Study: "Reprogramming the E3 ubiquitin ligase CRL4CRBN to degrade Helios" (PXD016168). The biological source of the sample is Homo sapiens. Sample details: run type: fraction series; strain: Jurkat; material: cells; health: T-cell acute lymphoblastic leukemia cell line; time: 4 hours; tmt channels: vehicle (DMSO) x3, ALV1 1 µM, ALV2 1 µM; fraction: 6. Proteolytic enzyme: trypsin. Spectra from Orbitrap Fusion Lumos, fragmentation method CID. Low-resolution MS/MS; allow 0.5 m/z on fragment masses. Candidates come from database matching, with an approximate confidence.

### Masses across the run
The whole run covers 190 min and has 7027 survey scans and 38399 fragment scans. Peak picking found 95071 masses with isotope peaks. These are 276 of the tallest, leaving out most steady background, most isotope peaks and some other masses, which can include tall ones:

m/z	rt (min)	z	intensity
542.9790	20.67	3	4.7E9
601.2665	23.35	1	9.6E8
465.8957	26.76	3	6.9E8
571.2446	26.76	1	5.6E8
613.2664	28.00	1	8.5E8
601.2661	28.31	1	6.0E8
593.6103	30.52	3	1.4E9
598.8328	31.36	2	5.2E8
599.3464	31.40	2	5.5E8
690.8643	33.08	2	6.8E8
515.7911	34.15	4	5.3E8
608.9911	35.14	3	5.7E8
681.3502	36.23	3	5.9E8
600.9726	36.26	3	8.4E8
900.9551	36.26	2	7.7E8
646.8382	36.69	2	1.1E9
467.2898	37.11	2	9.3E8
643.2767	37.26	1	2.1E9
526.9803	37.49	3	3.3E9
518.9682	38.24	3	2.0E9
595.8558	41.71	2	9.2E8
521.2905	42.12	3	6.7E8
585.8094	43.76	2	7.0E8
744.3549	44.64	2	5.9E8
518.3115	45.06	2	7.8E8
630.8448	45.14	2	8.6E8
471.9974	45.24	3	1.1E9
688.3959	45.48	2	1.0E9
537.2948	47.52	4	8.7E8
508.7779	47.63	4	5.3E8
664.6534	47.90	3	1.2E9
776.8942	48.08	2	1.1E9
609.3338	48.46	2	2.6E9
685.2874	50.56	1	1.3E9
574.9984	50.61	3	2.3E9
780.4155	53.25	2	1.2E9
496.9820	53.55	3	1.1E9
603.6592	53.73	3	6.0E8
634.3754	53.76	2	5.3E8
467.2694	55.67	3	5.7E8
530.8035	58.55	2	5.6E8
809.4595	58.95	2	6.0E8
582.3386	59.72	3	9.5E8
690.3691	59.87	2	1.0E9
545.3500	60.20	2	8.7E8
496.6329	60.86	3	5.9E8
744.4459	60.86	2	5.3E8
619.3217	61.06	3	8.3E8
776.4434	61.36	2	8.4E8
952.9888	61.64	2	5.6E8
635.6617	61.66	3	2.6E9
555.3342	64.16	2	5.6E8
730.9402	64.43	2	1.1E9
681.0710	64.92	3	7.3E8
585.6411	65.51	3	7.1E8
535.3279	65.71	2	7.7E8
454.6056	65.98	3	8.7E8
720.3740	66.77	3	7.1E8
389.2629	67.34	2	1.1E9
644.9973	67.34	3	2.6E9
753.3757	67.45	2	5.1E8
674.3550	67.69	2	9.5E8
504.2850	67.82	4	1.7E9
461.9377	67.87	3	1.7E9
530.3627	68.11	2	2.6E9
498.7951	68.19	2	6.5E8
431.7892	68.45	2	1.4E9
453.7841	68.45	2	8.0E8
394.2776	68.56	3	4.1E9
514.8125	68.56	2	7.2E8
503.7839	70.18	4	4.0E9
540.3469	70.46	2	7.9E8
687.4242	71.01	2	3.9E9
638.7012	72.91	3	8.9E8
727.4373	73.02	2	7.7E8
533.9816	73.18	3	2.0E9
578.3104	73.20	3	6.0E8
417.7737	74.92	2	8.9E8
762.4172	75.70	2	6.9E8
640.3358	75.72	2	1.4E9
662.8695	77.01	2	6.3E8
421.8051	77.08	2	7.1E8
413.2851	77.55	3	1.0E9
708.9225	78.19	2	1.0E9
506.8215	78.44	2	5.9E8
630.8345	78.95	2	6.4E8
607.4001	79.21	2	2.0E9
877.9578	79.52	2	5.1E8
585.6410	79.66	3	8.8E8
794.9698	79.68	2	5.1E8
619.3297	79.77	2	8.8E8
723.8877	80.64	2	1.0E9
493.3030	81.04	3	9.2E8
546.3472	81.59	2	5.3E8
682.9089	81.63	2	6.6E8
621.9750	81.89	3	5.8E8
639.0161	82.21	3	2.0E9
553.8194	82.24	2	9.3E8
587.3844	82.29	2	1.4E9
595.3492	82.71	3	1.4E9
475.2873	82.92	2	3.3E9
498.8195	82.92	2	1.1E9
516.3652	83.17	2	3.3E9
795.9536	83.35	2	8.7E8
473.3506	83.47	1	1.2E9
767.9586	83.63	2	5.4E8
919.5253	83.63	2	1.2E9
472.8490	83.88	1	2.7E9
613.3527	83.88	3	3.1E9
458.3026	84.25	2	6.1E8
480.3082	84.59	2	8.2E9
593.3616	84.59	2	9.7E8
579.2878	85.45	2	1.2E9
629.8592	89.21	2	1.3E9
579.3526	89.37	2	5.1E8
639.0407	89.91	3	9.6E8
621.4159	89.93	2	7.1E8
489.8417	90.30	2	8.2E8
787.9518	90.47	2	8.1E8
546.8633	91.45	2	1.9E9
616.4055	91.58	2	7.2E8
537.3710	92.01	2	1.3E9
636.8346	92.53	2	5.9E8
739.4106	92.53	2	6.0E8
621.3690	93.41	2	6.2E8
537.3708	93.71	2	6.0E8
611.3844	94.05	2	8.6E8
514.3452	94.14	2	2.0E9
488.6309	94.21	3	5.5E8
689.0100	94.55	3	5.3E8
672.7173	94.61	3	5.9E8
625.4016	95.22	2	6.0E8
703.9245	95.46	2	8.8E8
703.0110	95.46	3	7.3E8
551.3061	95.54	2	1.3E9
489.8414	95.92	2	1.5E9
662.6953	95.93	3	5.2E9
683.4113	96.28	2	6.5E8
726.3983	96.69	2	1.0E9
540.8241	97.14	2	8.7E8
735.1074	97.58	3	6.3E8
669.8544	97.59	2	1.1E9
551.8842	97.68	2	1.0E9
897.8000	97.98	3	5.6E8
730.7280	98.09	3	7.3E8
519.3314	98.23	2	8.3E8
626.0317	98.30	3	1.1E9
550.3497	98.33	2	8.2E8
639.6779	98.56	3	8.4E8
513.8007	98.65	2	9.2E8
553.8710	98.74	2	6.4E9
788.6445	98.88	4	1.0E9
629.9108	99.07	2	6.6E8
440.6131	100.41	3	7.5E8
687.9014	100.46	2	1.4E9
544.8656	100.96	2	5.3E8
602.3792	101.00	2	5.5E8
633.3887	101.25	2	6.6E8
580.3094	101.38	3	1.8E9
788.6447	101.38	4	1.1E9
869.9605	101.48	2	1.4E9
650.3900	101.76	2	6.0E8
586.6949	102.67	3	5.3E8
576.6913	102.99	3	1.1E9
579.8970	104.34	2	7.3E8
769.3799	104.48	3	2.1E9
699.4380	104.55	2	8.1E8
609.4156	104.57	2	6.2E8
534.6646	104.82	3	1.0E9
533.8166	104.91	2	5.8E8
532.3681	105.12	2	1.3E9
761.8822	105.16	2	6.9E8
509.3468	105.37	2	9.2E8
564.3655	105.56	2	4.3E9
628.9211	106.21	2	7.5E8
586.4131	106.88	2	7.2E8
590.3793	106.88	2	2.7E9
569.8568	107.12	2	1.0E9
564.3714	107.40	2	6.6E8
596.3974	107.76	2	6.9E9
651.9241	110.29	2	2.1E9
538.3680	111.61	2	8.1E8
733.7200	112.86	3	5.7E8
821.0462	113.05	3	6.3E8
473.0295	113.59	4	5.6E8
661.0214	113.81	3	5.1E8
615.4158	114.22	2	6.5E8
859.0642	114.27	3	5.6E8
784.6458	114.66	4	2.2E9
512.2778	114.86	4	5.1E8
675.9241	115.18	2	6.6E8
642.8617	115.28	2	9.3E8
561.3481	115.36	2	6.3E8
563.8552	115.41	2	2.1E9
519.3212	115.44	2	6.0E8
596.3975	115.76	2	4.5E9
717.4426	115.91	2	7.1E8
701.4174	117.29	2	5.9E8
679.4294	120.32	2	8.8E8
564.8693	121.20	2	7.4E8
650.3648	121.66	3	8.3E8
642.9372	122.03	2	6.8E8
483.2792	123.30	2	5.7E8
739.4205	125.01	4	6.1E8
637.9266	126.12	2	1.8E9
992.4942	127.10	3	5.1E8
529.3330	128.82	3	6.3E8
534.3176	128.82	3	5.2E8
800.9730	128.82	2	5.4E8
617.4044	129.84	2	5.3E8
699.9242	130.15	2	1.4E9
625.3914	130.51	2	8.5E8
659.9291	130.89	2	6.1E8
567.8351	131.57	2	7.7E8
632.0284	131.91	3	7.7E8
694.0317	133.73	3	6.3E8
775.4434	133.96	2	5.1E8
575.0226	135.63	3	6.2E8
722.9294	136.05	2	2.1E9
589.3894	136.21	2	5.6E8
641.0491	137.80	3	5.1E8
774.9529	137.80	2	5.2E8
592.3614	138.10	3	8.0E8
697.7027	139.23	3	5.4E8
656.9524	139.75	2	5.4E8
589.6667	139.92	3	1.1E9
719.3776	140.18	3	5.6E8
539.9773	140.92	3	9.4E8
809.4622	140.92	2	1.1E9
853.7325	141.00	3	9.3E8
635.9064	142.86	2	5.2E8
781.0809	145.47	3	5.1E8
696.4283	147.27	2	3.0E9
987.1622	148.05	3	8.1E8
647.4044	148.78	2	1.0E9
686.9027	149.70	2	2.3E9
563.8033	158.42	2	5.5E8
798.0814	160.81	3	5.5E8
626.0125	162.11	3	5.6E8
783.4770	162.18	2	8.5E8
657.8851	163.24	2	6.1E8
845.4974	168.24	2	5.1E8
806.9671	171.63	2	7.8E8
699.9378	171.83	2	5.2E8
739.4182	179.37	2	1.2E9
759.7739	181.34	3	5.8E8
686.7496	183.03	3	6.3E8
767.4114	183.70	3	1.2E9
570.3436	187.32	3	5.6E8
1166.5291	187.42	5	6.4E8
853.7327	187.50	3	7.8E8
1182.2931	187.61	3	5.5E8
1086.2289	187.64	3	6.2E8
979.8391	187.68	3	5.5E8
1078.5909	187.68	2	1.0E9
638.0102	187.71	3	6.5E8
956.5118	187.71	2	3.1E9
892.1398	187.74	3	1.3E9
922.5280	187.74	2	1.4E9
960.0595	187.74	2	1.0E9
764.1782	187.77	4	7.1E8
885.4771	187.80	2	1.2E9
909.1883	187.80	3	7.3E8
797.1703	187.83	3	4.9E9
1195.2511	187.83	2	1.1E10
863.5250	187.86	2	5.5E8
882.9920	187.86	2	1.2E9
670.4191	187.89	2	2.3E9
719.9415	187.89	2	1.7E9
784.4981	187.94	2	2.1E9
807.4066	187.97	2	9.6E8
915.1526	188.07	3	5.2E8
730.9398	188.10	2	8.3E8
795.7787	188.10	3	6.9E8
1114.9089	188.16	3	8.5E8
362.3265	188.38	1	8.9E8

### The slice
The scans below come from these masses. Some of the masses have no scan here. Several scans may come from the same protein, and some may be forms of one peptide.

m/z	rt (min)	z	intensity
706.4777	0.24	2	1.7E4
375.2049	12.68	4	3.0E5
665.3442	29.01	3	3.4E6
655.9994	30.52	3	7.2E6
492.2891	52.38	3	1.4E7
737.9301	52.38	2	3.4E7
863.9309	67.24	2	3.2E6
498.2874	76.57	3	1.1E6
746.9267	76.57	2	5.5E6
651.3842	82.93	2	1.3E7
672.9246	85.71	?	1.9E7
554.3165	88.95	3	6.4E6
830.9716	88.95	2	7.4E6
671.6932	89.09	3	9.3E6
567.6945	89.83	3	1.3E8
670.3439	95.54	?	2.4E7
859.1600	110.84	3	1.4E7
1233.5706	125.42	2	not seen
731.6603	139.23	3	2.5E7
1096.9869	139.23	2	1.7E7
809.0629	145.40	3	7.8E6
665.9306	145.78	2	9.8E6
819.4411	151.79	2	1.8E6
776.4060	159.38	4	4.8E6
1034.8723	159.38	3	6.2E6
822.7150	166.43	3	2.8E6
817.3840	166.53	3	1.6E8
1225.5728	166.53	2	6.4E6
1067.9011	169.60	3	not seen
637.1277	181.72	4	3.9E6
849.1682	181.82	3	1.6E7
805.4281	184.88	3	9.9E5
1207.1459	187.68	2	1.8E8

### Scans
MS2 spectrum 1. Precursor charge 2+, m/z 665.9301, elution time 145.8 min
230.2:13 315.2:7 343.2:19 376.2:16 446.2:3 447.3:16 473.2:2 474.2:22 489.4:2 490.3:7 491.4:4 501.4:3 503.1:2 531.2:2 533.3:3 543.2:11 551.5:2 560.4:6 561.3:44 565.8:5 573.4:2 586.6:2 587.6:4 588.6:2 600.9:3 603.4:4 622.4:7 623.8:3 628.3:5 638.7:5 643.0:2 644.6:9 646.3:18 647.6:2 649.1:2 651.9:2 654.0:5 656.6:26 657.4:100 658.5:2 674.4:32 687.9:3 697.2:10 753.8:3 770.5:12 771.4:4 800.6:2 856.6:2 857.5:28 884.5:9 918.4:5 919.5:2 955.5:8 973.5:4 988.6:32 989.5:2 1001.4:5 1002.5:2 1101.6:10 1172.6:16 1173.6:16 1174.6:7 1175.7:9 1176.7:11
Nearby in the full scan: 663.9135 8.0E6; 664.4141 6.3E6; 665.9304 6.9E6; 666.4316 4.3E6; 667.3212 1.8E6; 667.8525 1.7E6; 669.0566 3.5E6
Best candidate: (tmt)-LMSLPIAK(tmt) (prob. 99%)
Source protein: Bombesin receptor-activated protein C6orf89 (C6orf89, Q6UWU4)
Fragment annotation:
mz,ion
657.4,y4
561.3,b3
988.6,y7
674.4,b4
857.5,y6
474.2,b2
343.2,b1
646.3,a4
376.2,y1
447.3,y2
770.5,y5
543.2,b3-H2O
884.5,b6
955.5,b7
315.2,a1
560.4,y3
771.4,b5
533.3,a3
446.2,a2
658.5,y4 M+1
989.5,y7 M+1

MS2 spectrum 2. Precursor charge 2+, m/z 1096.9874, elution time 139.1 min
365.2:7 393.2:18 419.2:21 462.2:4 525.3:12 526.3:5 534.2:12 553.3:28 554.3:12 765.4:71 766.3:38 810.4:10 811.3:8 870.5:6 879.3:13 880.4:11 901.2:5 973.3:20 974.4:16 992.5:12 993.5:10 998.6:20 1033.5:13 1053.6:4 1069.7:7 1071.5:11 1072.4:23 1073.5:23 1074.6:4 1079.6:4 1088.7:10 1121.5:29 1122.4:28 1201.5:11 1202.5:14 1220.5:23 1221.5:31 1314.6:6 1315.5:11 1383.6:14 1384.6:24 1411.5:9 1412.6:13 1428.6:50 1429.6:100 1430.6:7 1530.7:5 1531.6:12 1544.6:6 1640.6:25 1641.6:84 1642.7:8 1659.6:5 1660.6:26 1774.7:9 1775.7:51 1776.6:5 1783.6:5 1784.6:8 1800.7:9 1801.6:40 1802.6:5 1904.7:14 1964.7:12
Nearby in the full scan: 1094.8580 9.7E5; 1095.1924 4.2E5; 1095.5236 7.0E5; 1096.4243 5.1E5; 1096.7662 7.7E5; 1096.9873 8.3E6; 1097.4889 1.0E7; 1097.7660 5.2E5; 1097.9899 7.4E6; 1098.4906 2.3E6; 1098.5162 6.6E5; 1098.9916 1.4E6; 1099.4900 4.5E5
Best candidate: (tmt)-YC(cam)PDNLEVYFEDEDR (prob. 99%)
Source protein: Tetratricopeptide repeat protein 4 (TTC4, O95801)
Fragment annotation:
mz,ion
1641.6,b11-H2O
765.4,b4
1428.6,y11
766.3,b4 M+1
1121.5,b7
553.3,b2
1640.6,y13
1072.4,y8
1220.5,b8
419.2,y3
973.3,y7
393.2,b1
1383.6,b9
1202.5,b8-H2O
879.3,b5
525.3,a2
992.5,b6
554.3,b2 M+1
534.2,y4
1201.5,y9
993.5,b6 M+1
810.4,y6
1774.7,b12
1800.7,y14
1411.5,y11-NH3
365.2,a1
1314.6,y10
1659.6,b11
1530.7,b10
1783.6,y14-NH3

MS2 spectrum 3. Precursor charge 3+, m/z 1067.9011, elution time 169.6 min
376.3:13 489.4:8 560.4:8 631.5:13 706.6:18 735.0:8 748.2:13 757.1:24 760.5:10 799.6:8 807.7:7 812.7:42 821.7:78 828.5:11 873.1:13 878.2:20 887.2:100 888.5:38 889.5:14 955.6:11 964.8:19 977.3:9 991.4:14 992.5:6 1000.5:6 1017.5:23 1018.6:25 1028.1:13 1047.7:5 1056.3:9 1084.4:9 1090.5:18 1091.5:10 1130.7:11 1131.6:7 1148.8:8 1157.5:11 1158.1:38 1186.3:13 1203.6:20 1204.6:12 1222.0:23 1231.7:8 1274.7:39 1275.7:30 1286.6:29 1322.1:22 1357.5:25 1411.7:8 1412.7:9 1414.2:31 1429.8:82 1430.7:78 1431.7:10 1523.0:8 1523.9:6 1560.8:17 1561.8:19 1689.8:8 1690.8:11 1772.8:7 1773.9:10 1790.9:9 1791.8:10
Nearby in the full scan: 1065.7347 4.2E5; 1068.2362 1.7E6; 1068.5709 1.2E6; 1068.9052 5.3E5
Best candidate: (tmt)-LNNQEYVLAHTEMPTTLEGAEAAIK(tmt) (prob. 99%)
Source protein: Spectrin beta chain, non-erythrocytic 1 (SPTBN1, Q01082)
Fragment annotation:
mz,ion
887.2,b13 2+
1429.8,y12
1430.7,y12 M+1
821.7,b12 2+
1274.7,b9
888.5,y7
1275.7,b9 M+1
1286.6,b21 2+
1357.5,b23 2+
757.1,b11 2+
1222.0,b20 2+
1017.5,y8
1322.1,b22 2+
1203.6,b8
964.8,y16 2+
1561.8,y13 M+1
1090.5,b7
706.6,b10 2+ or y12-H2O 2+
1560.8,y13
889.5,y7 M+1
991.4,b6
376.3,y1
1186.3,b19 2+
631.5,y4
1204.6,b8 M+1
828.5,b5
1157.5,b18 2+
955.6,y16-H2O 2+
1130.7,y9
760.5,y5
1791.8,y15 M+1
1091.5,b7 M+1
1773.9,y15-NH3
1790.9,y15
1689.8,y14
1411.7,b10
489.4,y2
1231.7,y10
560.4,y3
1148.8,b18-H2O 2+
1772.8,b13
1131.6,y9 M+1
992.5,b6 M+1
1047.7,y18-H2O 2+

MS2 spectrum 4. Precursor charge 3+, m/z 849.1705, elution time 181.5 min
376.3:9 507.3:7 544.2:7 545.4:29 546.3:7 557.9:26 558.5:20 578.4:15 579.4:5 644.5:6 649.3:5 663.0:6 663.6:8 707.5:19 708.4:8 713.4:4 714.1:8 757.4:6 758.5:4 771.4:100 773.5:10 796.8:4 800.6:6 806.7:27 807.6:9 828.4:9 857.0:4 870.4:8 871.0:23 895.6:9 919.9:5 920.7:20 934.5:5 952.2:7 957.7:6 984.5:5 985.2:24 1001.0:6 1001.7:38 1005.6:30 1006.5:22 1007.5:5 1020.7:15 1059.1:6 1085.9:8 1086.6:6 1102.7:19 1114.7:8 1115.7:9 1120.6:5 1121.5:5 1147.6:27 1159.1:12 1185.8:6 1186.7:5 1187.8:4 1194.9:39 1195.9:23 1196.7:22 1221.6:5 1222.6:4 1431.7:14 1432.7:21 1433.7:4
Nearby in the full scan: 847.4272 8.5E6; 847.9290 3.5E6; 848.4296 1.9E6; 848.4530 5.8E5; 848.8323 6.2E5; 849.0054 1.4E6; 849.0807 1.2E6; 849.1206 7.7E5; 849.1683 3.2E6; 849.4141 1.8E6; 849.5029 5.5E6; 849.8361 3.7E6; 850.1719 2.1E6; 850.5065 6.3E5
Best candidate: (tmt)-LSDVLK(tmt)PLTDAQVEAMK(tmt) (prob. 99%)
Source protein: Symplekin (SYMPK, Q92797)
Fragment annotation:
mz,ion
771.4,b10 2+
1005.6,y7
545.4,b3
806.7,b11 2+
557.9,b6 2+
1006.5,y7 M+1
707.5,y4
578.4,y3
1431.7,y11
376.3,y1
708.4,y4 M+1
870.4,b12 2+
1114.7,b6
1085.9,b16 2+
507.3,y2
546.3,b3 M+1
757.4,b5
644.5,b4
663.0,b8 2+
934.5,y6
1120.6,y8
1221.6,y9
579.4,y3 M+1
1222.6,y9 M+1

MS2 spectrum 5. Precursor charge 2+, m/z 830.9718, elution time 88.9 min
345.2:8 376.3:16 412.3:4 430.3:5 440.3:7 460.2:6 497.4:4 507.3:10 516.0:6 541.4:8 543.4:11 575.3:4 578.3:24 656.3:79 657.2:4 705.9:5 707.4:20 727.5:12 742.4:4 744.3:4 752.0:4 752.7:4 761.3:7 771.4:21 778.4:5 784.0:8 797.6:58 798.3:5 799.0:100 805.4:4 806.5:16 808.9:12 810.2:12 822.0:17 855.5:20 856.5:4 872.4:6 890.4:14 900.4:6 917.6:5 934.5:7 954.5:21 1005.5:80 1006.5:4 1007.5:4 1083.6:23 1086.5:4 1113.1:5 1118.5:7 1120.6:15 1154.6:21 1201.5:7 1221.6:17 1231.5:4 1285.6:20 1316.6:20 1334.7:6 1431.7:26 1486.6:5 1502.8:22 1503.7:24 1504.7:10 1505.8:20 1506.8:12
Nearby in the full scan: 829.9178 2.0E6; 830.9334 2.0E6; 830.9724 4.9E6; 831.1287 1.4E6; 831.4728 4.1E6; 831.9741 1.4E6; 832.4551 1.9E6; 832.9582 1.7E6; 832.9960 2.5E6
Relative to scan 4, this peptide measures about 884.56 Da lighter. Shared peaks include that scan's y1, y2, y3, y4, y6, y7, y8 and y9.
Best candidate: (tmt)-PLTDAQVEAMK(tmt) (prob. 99%)
Source protein: Symplekin (SYMPK, Q92797)
Fragment annotation:
mz,ion
1005.5,y7
656.3,b4
578.3,y3
1083.6,b8
1154.6,b9
954.5,b7
855.5,b6
707.4,y4
1285.6,b10
1316.6,y10-H2O
822.0,p-H2O 2+
1221.6,y9
376.3,y1
806.5,y5
1120.6,y8
727.5,b5
507.3,y2
541.4,b3
440.3,b2
934.5,y6
1334.7,y10
412.3,a2
856.5,b6 M+1
657.2,b4 M+1
1006.5,y7 M+1

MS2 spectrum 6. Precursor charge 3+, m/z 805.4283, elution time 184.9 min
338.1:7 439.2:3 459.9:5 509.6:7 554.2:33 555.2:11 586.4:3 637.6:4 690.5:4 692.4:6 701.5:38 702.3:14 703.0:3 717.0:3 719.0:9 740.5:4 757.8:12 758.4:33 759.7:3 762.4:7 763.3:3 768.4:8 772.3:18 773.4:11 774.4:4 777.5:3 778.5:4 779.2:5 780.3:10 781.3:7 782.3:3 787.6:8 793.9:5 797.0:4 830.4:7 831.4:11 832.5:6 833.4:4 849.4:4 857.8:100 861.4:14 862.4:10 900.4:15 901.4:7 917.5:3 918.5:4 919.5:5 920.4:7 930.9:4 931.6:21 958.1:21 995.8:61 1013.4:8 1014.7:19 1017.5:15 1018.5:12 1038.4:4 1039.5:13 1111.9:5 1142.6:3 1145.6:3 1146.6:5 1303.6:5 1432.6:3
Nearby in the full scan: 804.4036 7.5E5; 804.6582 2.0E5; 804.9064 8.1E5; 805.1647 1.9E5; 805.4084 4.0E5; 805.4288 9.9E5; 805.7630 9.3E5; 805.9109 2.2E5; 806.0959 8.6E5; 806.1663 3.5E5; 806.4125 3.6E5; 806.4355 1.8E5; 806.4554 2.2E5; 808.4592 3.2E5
Best candidate: (tmt)-FANSLVGVQQQLQAFN(deam)TYR (prob. 90%)
Source protein: Spectrin beta chain, non-erythrocytic 1 (SPTBN1, Q01082)
Fragment annotation:
mz,ion
857.8,b14 2+
701.5,b11 2+
758.4,b12 2+
554.2,y4
772.3,y6
1017.5,b8
900.4,y7
861.4,b6
1039.5,b17 2+
1018.5,b8 M+1
773.4,y6 M+1
555.2,y4 M+1
862.4,b6 M+1
1013.4,y8
338.1,y2
762.4,b5
692.4,b11-H2O 2+
918.5,b7
439.2,y3
763.3,b5 M+1
1145.6,b9
777.5,y13 2+

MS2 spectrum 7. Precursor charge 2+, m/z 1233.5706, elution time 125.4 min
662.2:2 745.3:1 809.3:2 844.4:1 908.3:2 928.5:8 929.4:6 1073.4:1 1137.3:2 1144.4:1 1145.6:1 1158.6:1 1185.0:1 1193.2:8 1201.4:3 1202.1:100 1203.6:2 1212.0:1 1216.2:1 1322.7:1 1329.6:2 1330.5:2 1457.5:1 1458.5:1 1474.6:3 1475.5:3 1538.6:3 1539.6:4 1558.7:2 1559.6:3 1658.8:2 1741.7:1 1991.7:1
Best candidate: (tmt)-DMGEM(ox)VTQGQTDAQYMFLR (prob. 80%) or (tmt)-DM(ox)GEMVTQGQTDAQYMFLR (prob. 10%)
Source protein: Spectrin beta chain, non-erythrocytic 1 (SPTBN1, Q01082)
Fragment annotation (top candidate):
mz,ion
928.5,y7
1539.6,b12 M+1
1538.6,b12
1329.6,y11
1558.7,y13
908.3,b6
662.2,b4
809.3,b5

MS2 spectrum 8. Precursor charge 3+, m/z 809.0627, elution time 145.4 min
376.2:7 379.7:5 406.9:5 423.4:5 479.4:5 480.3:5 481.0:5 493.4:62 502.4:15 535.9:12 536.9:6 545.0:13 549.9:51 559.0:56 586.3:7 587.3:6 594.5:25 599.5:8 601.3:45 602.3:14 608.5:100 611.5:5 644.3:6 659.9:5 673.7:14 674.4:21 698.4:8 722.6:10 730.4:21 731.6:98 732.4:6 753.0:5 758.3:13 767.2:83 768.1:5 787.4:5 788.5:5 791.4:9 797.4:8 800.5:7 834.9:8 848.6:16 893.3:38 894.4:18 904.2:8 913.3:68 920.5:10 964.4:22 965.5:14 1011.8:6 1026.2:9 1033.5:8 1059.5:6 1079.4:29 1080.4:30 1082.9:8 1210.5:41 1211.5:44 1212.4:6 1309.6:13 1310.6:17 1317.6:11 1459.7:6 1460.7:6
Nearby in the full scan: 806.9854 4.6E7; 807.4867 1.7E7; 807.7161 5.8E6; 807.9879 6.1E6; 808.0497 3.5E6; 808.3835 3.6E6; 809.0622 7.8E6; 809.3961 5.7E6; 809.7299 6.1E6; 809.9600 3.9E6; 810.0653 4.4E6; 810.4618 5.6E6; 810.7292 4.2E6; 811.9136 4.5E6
Best candidate: (tmt)-FFD(-h2o)HSGTLVMDAYEPEISR (prob. 75%) or (tmt)-FFDHSGT(-h2o)LVMDAYEPEISR (prob. 5%)
Source protein: Signal peptidase complex subunit 2 (SPCS2, Q15005), if the peptide is right
Fragment annotation (top candidate):
mz,ion
608.5,b9 2+
731.6,b11 2+
767.2,b12 2+
913.3,b14 2+
559.0,b8 2+
601.3,y5
1210.5,y10
893.3,y7
1079.4,y9
964.4,y8
730.4,y6
894.4,y7 M+1
848.6,b13 2+
502.4,b7 2+
602.3,y5 M+1
965.5,y8 M+1
673.7,b10 2+
1309.6,y11
758.3,b4
722.6,b11-H2O 2+
1026.2,b16 2+
791.4,y14 2+
599.5,b9-H2O 2+
834.9,y15 2+
379.7,b4 2+

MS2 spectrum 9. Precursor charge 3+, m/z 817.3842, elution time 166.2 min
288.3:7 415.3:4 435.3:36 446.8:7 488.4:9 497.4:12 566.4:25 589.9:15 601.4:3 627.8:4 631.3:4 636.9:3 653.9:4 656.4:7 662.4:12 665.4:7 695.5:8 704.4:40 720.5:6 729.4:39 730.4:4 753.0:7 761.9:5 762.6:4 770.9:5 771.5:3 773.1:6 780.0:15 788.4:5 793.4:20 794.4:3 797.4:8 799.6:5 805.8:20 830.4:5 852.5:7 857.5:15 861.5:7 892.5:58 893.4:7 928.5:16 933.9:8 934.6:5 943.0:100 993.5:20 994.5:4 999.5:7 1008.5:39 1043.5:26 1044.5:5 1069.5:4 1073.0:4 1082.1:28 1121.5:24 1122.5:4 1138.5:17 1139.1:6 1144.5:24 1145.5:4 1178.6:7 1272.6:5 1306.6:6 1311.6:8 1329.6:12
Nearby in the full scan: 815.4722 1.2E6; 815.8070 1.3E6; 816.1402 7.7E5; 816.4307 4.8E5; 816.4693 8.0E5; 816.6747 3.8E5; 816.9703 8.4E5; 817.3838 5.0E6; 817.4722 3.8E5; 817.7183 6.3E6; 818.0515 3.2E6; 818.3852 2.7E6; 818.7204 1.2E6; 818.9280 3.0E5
Best candidate: (tmt)-DMGEMVTQGQTDAQYMFLR (prob. 99%)
Source protein: Spectrin beta chain, non-erythrocytic 1 (SPTBN1, Q01082)
Fragment annotation:
mz,ion
943.0,b15 2+
892.5,b6
704.4,b11 2+
729.4,y5
1008.5,b16 2+
435.3,y3
1082.1,b17 2+
1043.5,y8
566.4,y4
1121.5,b8
1144.5,y9
993.5,b7
793.4,b5
1138.5,b18 2+
928.5,y7
780.0,y13 2+
589.9,b9 2+
857.5,y6
497.4,b7 2+
1329.6,y11
662.4,b4
695.5,b11-H2O 2+
933.9,b15-H2O 2+
797.4,b13 2+
861.5,b14 2+
893.4,b6 M+1
852.5,b14-H2O 2+
288.3,y2
665.4,y11 2+
999.5,b16-H2O 2+
656.4,y11-H2O 2+
1178.6,b9
1306.6,b10
788.4,b13-H2O 2+
761.9,b12 2+
770.9,y13-H2O 2+
1272.6,y10
730.4,y5 M+1
1145.5,y9 M+1
994.5,b7 M+1
1073.0,b17-H2O 2+
627.8,y10-H2O 2+
653.9,b10 2+
1122.5,b8 M+1
794.4,b5 M+1
636.9,y10 2+

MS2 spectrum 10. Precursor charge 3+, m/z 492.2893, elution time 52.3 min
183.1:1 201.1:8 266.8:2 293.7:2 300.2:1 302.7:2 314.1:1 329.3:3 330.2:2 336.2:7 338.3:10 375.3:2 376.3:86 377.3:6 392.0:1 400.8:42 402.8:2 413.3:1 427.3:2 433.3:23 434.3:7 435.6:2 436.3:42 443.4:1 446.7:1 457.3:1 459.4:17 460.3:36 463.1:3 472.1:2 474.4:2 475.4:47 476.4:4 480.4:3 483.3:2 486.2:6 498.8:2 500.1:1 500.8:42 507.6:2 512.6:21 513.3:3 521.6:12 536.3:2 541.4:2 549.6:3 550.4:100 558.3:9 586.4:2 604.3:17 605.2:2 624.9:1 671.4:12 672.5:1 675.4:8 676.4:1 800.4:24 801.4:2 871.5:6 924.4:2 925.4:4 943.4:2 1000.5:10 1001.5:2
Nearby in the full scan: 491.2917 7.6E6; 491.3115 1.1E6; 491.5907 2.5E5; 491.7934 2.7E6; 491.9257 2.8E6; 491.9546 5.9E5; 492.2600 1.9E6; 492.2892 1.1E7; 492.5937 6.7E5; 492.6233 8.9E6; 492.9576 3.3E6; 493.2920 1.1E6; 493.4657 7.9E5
Best candidate: (tmt)-EAQLEAEVK(tmt) (prob. 99%)
Source protein: Golgi-associated PDZ and coiled-coil motif-containing protein (GOPC, Q9HD26)
Fragment annotation:
mz,ion
550.4,b8 2+
376.3,y1
475.4,y2
436.3,b6 2+
400.8,b5 2+
500.8,b7 2+
800.4,b5
604.3,y3
459.4,y6 2+
671.4,b4
338.3,y4 2+
1000.5,b7
558.3,b3
675.4,y4
336.2,b4 2+
377.3,y1 M+1
871.5,b6
476.4,y2 M+1
329.3,y4-H2O 2+
1001.5,b7 M+1
402.8,y5 2+
801.4,b5 M+1
427.3,b6-H2O 2+
605.2,y3 M+1
672.5,b4 M+1
676.4,y4 M+1

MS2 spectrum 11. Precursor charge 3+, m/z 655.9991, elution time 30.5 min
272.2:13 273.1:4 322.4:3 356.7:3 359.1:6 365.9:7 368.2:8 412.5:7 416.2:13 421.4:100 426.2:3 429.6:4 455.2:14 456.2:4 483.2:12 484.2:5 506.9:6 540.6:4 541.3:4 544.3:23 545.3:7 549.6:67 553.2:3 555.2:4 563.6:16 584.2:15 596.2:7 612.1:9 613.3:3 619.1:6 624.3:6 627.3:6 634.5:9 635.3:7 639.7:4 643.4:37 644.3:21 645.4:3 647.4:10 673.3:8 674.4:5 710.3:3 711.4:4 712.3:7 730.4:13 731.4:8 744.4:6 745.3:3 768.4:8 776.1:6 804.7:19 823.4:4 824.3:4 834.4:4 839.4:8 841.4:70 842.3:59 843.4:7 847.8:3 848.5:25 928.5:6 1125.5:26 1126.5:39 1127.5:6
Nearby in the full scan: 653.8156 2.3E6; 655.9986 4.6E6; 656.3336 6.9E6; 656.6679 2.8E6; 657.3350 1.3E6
Best candidate: (tmt)-GEQVSQN(-nh3)GLPAEQGSPR (prob. 75%)
Source protein: Spectrin beta chain, non-erythrocytic 1 (SPTBN1, Q01082), if the peptide is right
Fragment annotation:
mz,ion
421.4,y8 2+
841.4,y8
643.4,b4
1125.5,b9
544.3,y5 or b3
804.7,b14 2+
563.6,b9 2+
416.2,y4 or b2
272.2,y2
730.4,b5
647.4,b11 2+
612.1,b10 2+
731.4,b5 M+1
673.3,y6
619.1,y12 2+
359.1,y3
744.4,y7
823.4,y8-H2O
745.3,y7 M+1

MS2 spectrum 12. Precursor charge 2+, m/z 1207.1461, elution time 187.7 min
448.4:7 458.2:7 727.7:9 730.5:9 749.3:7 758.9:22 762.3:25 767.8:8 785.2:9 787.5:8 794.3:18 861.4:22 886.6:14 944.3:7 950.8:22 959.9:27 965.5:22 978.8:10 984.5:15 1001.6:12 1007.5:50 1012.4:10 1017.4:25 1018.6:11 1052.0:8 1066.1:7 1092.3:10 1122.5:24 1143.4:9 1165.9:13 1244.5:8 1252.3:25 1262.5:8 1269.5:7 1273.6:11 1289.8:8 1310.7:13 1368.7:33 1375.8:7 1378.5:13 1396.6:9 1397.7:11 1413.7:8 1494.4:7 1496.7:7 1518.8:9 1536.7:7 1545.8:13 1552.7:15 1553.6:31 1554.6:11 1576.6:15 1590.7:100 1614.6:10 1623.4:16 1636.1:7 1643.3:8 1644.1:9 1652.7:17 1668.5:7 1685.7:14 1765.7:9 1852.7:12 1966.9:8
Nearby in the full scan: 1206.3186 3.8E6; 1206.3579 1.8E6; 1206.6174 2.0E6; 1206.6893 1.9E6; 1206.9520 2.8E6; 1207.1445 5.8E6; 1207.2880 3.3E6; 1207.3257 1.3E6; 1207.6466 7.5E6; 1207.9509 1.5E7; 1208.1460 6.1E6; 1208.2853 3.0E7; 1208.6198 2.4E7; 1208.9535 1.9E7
Compared with scan 6, the neutral mass is about 0.99 Da lighter. The peaks in common include scan 6's b5, b6 and b8.
Best candidate: (tmt)-FANSLVGVQQQLQAFNTYR (prob. 90%)
Source protein: Spectrin beta chain, non-erythrocytic 1 (SPTBN1, Q01082)
Fragment annotation:
mz,ion
1017.4,b8
762.3,b5
1122.5,y9-H2O
861.4,b6
1552.7,y13
1378.5,y11-H2O
1273.6,b10
1018.6,b8 M+1
1012.4,y8
1396.6,y11
767.8,y13-H2O 2+
1496.7,b12-H2O

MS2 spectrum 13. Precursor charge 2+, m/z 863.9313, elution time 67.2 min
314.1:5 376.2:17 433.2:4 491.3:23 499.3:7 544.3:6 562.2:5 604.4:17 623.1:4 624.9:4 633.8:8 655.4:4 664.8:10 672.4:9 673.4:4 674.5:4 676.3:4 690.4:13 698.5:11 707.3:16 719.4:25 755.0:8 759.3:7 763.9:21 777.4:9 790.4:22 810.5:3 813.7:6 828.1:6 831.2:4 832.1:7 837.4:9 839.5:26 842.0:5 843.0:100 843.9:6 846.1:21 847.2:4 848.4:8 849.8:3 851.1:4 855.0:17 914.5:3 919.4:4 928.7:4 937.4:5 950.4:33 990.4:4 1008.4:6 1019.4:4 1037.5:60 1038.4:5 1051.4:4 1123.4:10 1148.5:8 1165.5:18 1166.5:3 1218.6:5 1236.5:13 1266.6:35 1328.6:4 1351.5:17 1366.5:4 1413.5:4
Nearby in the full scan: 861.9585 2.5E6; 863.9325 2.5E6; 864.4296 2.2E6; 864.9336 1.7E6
Best candidate: AELFTQSC(cam)ADLDK(tmt) (prob. 99%)
Source protein: Spectrin beta chain, non-erythrocytic 1 (SPTBN1, Q01082)
Fragment annotation:
mz,ion
1037.5,y7
1266.6,y9
950.4,y6
719.4,y4
491.3,y2
790.4,y5
763.9,y11 2+
1165.5,y8
855.0,p-H2O 2+
604.4,y3
1351.5,b12
376.2,y1
707.3,y10 2+
690.4,b6
1236.5,b11
698.5,y10-H2O 2+
1123.4,b10
777.4,b7
672.4,b6-H2O
755.0,y11-H2O 2+
633.8,y9 2+
1148.5,y8-NH3
759.3,b7-H2O
544.3,b5-H2O
1008.4,b9
314.1,b3
937.4,b8
1038.4,y7 M+1
1218.6,b11-H2O
562.2,b5
1019.4,y7-H2O
990.4,b9-H2O
433.2,a4
919.4,b8-H2O
1166.5,y8 M+1

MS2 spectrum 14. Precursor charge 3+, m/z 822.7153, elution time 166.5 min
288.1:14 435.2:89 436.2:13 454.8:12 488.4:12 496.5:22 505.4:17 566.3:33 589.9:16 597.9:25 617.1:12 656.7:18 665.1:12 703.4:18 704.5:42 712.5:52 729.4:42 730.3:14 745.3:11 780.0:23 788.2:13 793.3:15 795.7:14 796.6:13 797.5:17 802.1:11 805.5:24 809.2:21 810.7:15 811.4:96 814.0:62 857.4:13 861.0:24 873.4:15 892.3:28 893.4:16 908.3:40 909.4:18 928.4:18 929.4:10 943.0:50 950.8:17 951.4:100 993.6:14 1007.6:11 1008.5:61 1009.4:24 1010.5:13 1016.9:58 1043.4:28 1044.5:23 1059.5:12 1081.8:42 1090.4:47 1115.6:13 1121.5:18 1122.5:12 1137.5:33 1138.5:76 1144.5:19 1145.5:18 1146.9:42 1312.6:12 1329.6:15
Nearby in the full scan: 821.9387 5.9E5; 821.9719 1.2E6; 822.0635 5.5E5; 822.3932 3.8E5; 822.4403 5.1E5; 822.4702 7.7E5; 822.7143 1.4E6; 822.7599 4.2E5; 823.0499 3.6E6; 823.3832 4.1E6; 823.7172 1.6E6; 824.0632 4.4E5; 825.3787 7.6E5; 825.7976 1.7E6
Compared with scan 9, this peptide measures about 15.99 Da heavier. Recurring here: scan 9's y3, y4, y6, y7, y8, y9, y11 and y13 2+. Shifted by that mass, divided by the ion's charge: scan 9's b5 to 809.2, b6 to 908.3, b9 2+ to 597.9, b11 2+ to 712.5, b13 2+ to 805.5.
Best candidate: (tmt)-DM(ox)GEMVTQGQTDAQYMFLR (prob. 65%) or (tmt)-DMGEM(ox)VTQGQTDAQYMFLR (prob. 35%)
Source protein: Spectrin beta chain, non-erythrocytic 1 (SPTBN1, Q01082)
Fragment annotation (top candidate):
mz,ion
435.2,y3
712.5,b11 2+
1090.4,b17 2+
729.4,y5 or y12 2+
1146.9,b18 2+
908.3,b6
566.3,y4
1137.5,b8 or b18-H2O 2+
1043.4,y8
597.9,b9 2+
805.5,b13 2+
780.0,y13 2+
1044.5,y8 M+1
809.2,b5
1144.5,y9
703.4,b11-H2O 2+
909.4,b6 M+1
928.4,y7
1329.6,y11
288.1,y2
436.2,y3 M+1
857.4,y6
1312.6,y11-NH3
1007.6,b16-H2O 2+
929.4,y7 M+1

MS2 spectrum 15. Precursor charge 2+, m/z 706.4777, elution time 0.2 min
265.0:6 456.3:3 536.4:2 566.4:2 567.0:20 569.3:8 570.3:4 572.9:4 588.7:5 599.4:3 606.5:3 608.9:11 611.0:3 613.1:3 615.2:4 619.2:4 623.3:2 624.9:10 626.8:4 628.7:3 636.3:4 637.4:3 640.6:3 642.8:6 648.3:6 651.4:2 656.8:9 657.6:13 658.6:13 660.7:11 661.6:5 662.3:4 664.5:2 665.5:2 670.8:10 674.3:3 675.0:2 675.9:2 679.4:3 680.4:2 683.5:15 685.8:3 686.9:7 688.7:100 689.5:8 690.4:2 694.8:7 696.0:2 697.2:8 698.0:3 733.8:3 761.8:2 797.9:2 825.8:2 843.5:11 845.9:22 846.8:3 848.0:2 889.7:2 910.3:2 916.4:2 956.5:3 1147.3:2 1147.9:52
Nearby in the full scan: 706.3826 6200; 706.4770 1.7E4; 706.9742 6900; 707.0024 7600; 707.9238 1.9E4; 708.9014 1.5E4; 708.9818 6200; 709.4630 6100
Best candidate: not identified

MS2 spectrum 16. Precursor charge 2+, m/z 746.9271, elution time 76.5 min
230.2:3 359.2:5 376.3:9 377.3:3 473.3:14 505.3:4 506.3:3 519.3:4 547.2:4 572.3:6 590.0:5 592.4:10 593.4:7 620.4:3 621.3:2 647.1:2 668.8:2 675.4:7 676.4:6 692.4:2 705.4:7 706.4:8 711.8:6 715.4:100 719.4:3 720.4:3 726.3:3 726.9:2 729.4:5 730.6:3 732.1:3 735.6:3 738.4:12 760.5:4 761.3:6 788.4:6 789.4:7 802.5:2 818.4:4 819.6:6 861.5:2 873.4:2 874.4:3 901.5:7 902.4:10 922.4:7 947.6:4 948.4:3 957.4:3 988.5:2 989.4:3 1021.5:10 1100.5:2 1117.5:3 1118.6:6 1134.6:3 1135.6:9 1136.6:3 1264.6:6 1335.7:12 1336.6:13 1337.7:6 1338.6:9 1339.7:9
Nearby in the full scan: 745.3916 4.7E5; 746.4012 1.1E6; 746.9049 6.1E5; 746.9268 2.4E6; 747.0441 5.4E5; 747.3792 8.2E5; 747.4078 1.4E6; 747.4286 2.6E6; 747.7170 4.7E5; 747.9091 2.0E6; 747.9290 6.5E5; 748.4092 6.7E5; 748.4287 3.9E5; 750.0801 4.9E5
Best candidate: (tmt)-EGMQLISEK(tmt) (prob. 99%)
Source protein: Spectrin beta chain, non-erythrocytic 1 (SPTBN1, Q01082)
Fragment annotation:
mz,ion
592.4,y3
376.3,y1
675.4,b4
901.5,b6
705.4,y4
788.4,b5
547.2,b3
505.3,y2
519.3,a3
1117.5,b8
1134.6,y8
377.3,y1 M+1
1100.5,b8-NH3
988.5,b7

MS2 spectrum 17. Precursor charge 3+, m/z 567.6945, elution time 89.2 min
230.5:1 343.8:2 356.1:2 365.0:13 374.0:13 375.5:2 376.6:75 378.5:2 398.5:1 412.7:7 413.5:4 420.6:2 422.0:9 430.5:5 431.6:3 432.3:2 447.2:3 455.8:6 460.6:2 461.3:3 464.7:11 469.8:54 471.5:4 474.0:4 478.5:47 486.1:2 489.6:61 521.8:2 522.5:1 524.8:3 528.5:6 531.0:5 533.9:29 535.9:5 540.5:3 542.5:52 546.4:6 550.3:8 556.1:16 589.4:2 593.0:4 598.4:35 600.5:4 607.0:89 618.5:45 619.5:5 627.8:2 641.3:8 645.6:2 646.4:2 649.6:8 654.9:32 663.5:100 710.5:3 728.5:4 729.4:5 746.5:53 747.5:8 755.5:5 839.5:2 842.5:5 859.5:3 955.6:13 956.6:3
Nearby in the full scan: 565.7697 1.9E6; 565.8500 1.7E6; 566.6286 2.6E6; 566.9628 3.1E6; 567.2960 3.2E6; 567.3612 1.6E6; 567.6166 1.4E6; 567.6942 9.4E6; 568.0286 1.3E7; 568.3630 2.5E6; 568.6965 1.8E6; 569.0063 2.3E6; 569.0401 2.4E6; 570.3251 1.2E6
Best candidate: K(tmt)LGINSLQELK(tmt) (prob. 90%) or (tmt)-KLGINSLQELK(tmt) (prob. 10%)
Source protein: Tumor protein D52 (TPD52, P55327)
Fragment annotation (top candidate):
mz,ion
663.5,b10 2+
607.0,b9 2+
376.6,y1
489.6,y2
746.5,y4
542.5,b8 2+
478.5,b7 2+
618.5,y3
955.6,b7
374.0,y4 2+
464.7,y6-H2O 2+
422.0,b6 2+
641.3,b4
747.5,y4 M+1
528.5,b3
531.0,y7 2+
755.5,b5
430.5,y5 2+
729.4,y4-NH3
619.5,y3 M+1
728.5,y4-H2O
474.0,y6 2+
956.6,b7 M+1
859.5,y5
378.5,b5 2+

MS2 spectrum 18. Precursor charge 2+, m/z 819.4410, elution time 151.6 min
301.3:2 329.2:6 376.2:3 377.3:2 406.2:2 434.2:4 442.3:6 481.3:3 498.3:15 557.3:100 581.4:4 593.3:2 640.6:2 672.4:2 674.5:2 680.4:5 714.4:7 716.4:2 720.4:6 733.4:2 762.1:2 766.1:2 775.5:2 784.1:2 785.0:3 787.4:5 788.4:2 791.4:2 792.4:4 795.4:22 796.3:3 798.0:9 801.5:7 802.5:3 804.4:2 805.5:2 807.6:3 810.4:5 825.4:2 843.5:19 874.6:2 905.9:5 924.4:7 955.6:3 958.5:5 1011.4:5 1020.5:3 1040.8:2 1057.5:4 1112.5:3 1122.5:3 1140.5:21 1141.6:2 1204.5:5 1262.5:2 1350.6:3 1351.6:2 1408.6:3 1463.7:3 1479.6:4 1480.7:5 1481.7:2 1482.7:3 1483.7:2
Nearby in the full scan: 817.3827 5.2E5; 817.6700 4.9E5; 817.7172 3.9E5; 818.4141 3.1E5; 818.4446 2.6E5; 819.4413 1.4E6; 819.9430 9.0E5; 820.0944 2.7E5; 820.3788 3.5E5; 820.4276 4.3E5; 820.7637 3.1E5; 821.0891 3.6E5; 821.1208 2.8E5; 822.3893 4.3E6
Best candidate: (tmt)-GFFVDESEPLLR (prob. 99%)
Source protein: Tumor necrosis factor receptor superfamily member 21 (TNFRSF21, O75509)
Fragment annotation:
mz,ion
795.4,b5
1140.5,b8
843.5,y7
498.3,y4
714.4,y6
924.4,b6
680.4,b4
1011.4,b7
810.4,p-H2O 2+
1204.5,y10
958.5,y8
581.4,b3
1057.5,y9
434.2,b2
1463.7,b11
481.3,y4-NH3
1112.5,a8
1122.5,b8-H2O
1350.6,b10
796.3,b5 M+1
406.2,a2
1141.6,b8 M+1

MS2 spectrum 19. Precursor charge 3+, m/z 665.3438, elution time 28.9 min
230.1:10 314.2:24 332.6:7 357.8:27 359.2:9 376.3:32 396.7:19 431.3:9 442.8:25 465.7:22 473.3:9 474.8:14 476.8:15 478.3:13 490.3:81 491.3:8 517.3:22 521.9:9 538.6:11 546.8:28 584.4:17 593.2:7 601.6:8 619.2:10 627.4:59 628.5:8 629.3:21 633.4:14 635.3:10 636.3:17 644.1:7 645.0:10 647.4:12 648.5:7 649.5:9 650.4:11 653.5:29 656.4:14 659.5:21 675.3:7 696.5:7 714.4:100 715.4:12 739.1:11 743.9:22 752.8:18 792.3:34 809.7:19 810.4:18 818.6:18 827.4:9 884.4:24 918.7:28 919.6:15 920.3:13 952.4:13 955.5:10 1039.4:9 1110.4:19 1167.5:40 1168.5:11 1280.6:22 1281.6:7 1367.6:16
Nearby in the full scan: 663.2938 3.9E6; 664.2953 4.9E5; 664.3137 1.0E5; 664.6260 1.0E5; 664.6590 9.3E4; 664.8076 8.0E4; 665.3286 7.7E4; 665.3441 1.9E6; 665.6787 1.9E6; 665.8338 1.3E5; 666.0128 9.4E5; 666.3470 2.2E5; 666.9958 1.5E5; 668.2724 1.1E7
Best candidate: (tmt)-ETGFQC(cam)SAGISHNK(tmt) (prob. 99%)
Source protein: DNA polymerase eta (POLH, Q9Y253)
Fragment annotation:
mz,ion
714.4,y4
490.3,y2
627.4,y3
1167.5,b9
792.3,b5
376.3,y1
546.8,b8-H2O 2+
357.8,y4 2+
442.8,y6 2+
884.4,y6
314.2,y3 2+
743.9,b12-H2O 2+
1280.6,b10
517.3,b3
659.5,p-H2O 3+
1110.4,b8
818.6,y13 2+
752.8,b12 2+
584.4,b9 2+
636.3,a4
1367.6,b11
478.3,y7 2+
952.4,b6
715.4,y4 M+1
1168.5,b9 M+1
955.5,y7
473.3,y2-NH3
827.4,y5
1039.4,b7
521.9,y8 2+
359.2,b1
491.3,y2 M+1
601.6,y9 2+
628.5,y3 M+1
1281.6,b10 M+1
696.5,y4-H2O
332.6,b4 2+
675.3,b11-H2O 2+

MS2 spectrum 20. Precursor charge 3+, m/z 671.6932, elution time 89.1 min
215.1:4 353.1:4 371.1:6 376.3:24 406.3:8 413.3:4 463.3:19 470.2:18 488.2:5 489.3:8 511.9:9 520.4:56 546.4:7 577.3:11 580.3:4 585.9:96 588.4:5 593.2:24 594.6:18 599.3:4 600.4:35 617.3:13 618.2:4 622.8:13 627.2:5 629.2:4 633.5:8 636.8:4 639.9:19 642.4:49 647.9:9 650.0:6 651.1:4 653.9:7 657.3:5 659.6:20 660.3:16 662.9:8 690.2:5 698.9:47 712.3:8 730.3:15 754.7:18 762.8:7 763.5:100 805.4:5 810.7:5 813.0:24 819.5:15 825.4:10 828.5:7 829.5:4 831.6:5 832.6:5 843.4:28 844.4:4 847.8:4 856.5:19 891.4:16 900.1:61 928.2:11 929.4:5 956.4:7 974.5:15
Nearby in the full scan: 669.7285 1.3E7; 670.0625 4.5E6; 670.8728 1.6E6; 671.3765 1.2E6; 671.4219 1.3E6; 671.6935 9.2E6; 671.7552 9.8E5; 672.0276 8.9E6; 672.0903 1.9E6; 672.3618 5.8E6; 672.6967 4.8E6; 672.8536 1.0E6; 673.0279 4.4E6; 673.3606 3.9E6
Best candidate: DVSSVELLMNNHQGIK(tmt) (prob. 99%)
Source protein: Spectrin beta chain, non-erythrocytic 1 (SPTBN1, Q01082)
Fragment annotation:
mz,ion
763.5,y11 2+
585.9,y8 2+
900.1,y14 2+
520.4,y7 2+
642.4,y9 2+
698.9,y10 2+
600.4,y14 3+
843.4,b8
813.0,y12 2+
376.3,y1
856.5,y13 2+
463.3,y6 2+
470.2,b5-H2O
974.5,b9
819.5,b15 2+
730.3,b7
617.3,b6
825.4,b8-H2O
712.3,b7-H2O
489.3,y2
406.3,y5 2+
546.4,y3
762.8,b14 2+
371.1,b4-H2O
488.2,b5
599.3,b6-H2O
844.4,b8 M+1
215.1,b2
618.2,b6 M+1

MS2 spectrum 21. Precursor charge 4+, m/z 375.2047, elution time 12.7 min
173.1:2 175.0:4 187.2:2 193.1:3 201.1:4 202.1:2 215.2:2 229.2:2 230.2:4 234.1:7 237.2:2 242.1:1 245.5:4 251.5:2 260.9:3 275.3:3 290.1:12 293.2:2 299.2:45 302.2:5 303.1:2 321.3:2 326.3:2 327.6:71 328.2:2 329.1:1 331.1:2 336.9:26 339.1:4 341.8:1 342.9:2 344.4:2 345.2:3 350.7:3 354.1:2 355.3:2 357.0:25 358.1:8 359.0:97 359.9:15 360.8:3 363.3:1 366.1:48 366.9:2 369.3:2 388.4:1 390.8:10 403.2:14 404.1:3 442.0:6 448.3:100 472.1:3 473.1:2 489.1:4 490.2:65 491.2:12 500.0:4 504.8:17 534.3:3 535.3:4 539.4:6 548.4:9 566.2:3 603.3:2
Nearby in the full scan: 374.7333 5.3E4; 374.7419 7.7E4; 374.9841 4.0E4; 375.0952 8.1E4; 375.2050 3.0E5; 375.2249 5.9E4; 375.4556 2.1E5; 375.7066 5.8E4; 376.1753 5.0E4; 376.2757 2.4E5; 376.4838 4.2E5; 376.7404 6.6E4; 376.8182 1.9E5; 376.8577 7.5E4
Best candidate: (tmt)-RQEHDISLDR (prob. 99%)
Source protein: Symplekin (SYMPK, Q92797)
Fragment annotation:
mz,ion
448.3,b5 2+
490.2,y4
366.1,b7 3+
299.2,b5 3+
336.9,b6 3+
504.8,b6 2+
403.2,y3
290.1,y2
491.2,y4 M+1
390.8,b4 2+
175.0,y1
404.1,y3 M+1
603.3,y5

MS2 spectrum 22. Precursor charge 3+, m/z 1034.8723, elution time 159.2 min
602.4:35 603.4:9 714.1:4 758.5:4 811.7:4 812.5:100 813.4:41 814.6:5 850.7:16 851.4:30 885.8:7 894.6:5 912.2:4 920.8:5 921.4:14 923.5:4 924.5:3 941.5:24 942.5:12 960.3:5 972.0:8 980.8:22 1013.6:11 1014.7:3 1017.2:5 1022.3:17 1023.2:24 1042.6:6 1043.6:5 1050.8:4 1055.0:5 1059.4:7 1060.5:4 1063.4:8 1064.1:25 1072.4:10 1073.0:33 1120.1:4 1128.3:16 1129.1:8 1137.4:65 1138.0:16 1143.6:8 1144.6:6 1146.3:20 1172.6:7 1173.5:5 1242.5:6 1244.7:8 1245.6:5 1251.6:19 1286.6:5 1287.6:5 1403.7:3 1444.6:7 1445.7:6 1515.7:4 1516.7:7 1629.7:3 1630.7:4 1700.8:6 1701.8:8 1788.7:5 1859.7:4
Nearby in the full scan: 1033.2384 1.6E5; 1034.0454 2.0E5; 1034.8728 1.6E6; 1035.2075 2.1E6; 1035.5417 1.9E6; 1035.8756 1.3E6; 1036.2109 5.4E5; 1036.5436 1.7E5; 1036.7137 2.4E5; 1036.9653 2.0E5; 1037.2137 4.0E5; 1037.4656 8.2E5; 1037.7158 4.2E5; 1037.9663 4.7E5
Best candidate: (tmt)-PAGGDFGEVLNSAANASATTTEPLPEK(tmt) (prob. 99%)
Source protein: Tumor protein D52 (TPD52, P55327)
Fragment annotation:
mz,ion
812.5,y5
1137.4,b22-H2O 2+
813.4,y5 M+1
602.4,y3
851.4,b16 2+
941.5,y6
980.8,b19 2+
1146.3,b22 2+
1251.6,b24 2+
1022.3,y18 2+ or b20-H2O 2+
921.4,b18-H2O 2+ or b18-NH3 2+
942.5,y6 M+1
1013.6,y18-H2O 2+
1072.4,y19 2+ or b21-H2O 2+
603.4,y3 M+1
1244.7,y9
1143.6,y8
1059.4,b9
1172.6,b10
1444.6,b13
1700.8,b16
1445.7,b13 M+1
1042.6,y7
960.3,b8
1173.5,b10 M+1
894.6,b17 2+
1286.6,b11
1043.6,y7 M+1
1287.6,b11 M+1
1245.6,y9 M+1
1515.7,b14
923.5,y6-H2O
758.5,b14 2+
1060.5,b9 M+1
1629.7,b15

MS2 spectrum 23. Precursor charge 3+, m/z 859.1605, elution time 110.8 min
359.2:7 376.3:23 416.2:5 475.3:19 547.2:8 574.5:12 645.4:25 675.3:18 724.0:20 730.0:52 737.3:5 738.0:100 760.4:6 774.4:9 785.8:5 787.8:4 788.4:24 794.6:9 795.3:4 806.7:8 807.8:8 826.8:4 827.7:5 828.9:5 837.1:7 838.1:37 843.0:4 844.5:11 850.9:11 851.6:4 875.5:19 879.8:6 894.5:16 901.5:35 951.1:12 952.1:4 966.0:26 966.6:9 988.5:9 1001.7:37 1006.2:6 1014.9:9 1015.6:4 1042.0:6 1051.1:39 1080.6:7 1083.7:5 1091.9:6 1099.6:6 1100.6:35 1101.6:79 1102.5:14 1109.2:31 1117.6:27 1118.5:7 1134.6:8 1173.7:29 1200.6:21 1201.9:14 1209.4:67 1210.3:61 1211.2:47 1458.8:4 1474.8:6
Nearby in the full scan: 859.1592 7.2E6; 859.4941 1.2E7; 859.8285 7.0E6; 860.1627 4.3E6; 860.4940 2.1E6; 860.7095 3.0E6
Compared with scan 16, this peptide measures about 1082.62 Da heavier. Recurring here: that scan's b3, b4, b5, b7, b8 and y1.
Best candidate: (tmt)-EGMQLISEK(tmt)PETEAVVK(tmt) (prob. 99%)
Source protein: Spectrin beta chain, non-erythrocytic 1 (SPTBN1, Q01082)
Fragment annotation:
mz,ion
738.0,b9 2+
1101.6,y8
730.0,y9 2+
1051.1,b15 2+
838.1,y11 2+
1001.7,b14 2+
1100.6,b16 2+
901.5,b6 or b12 2+
1109.2,y16 2+
1117.6,b8
966.0,b13 2+
645.4,y4
788.4,b5
376.3,y1
475.3,y2
875.5,y6
675.3,b4
894.5,y12 2+
1102.5,y8 M+1
574.5,y3
951.1,y13 2+
850.9,b11 2+
794.6,y10 2+
774.4,y5
988.5,b7
1014.9,y14 2+
547.2,b3
1080.6,y15 2+
1118.5,b8 M+1
1006.2,y14-H2O 2+
1099.6,b8-H2O
1474.8,b9
1042.0,b15-H2O 2+
760.4,a5
1083.7,y8-H2O
416.2,b2
1458.8,y9

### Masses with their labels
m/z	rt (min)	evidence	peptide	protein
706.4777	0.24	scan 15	unknown	-
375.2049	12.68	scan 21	(tmt)-RQEHDISLDR	SYMPK
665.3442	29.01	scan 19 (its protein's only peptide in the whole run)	(tmt)-ETGFQC(cam)SAGISHNK(tmt)	POLH (rests on one peptide)
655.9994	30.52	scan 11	(tmt)-GEQVSQN(-nh3)GLPAEQGSPR (uncertain)	SPTBN1, if the peptide is right
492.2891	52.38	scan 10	(tmt)-EAQLEAEVK(tmt)	GOPC
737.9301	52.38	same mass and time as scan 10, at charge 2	(tmt)-EAQLEAEVK(tmt)	GOPC
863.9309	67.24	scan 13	AELFTQSC(cam)ADLDK(tmt)	SPTBN1
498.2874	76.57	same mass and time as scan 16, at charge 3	(tmt)-EGMQLISEK(tmt)	SPTBN1
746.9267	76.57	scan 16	(tmt)-EGMQLISEK(tmt)	SPTBN1
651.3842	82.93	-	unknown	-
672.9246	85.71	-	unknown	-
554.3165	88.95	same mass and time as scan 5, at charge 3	(tmt)-PLTDAQVEAMK(tmt)	SYMPK
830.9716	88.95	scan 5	(tmt)-PLTDAQVEAMK(tmt)	SYMPK
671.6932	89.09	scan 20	DVSSVELLMNNHQGIK(tmt)	SPTBN1
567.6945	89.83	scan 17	K(tmt)LGINSLQELK(tmt) (site uncertain)	TPD52
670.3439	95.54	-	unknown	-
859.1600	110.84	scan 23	(tmt)-EGMQLISEK(tmt)PETEAVVK(tmt)	SPTBN1
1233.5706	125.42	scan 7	(tmt)-DMGEM(ox)VTQGQTDAQYMFLR (site uncertain)	SPTBN1
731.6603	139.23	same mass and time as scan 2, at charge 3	(tmt)-YC(cam)PDNLEVYFEDEDR	TTC4
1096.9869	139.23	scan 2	(tmt)-YC(cam)PDNLEVYFEDEDR	TTC4
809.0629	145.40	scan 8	(tmt)-FFD(-h2o)HSGTLVMDAYEPEISR (uncertain)	SPCS2, if the peptide is right
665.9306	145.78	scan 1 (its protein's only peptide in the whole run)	(tmt)-LMSLPIAK(tmt)	C6orf89 (rests on one peptide)
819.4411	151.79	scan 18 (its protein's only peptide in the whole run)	(tmt)-GFFVDESEPLLR	TNFRSF21 (rests on one peptide)
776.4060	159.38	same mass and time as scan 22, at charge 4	(tmt)-PAGGDFGEVLNSAANASATTTEPLPEK(tmt)	TPD52
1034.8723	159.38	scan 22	(tmt)-PAGGDFGEVLNSAANASATTTEPLPEK(tmt)	TPD52
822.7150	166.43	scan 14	(tmt)-DM(ox)GEMVTQGQTDAQYMFLR (site uncertain)	SPTBN1
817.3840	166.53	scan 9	(tmt)-DMGEMVTQGQTDAQYMFLR	SPTBN1
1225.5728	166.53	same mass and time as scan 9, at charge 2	(tmt)-DMGEMVTQGQTDAQYMFLR	SPTBN1
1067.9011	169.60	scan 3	(tmt)-LNNQEYVLAHTEMPTTLEGAEAAIK(tmt)	SPTBN1
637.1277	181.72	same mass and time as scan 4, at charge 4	(tmt)-LSDVLK(tmt)PLTDAQVEAMK(tmt)	SYMPK
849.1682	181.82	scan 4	(tmt)-LSDVLK(tmt)PLTDAQVEAMK(tmt)	SYMPK
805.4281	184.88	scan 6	(tmt)-FANSLVGVQQQLQAFN(deam)TYR	SPTBN1
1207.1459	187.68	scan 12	(tmt)-FANSLVGVQQQLQAFNTYR	SPTBN1

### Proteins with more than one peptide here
- Scans 3, 6, 7, 9, 12, 13, 14, 16, 20 and 23: 7 peptides of Spectrin beta chain, non-erythrocytic 1 (SPTBN1, Q01082). These scans cover residues 330-348, 1123-1141, 1185-1209, 1336-1352, 1382-1394 and 1942-1957 of its 2364 residues. Scan 11 may belong here too.
- Scans 4, 5 and 21: 3 peptides of Symplekin (SYMPK, Q92797). These scans cover residues 206-215 and 546-562 of its 1274 residues.
- Scans 17 and 22: 2 peptides of Tumor protein D52 (TPD52, P55327). These scans cover residues 110-120 and 193-219 of its 224 residues.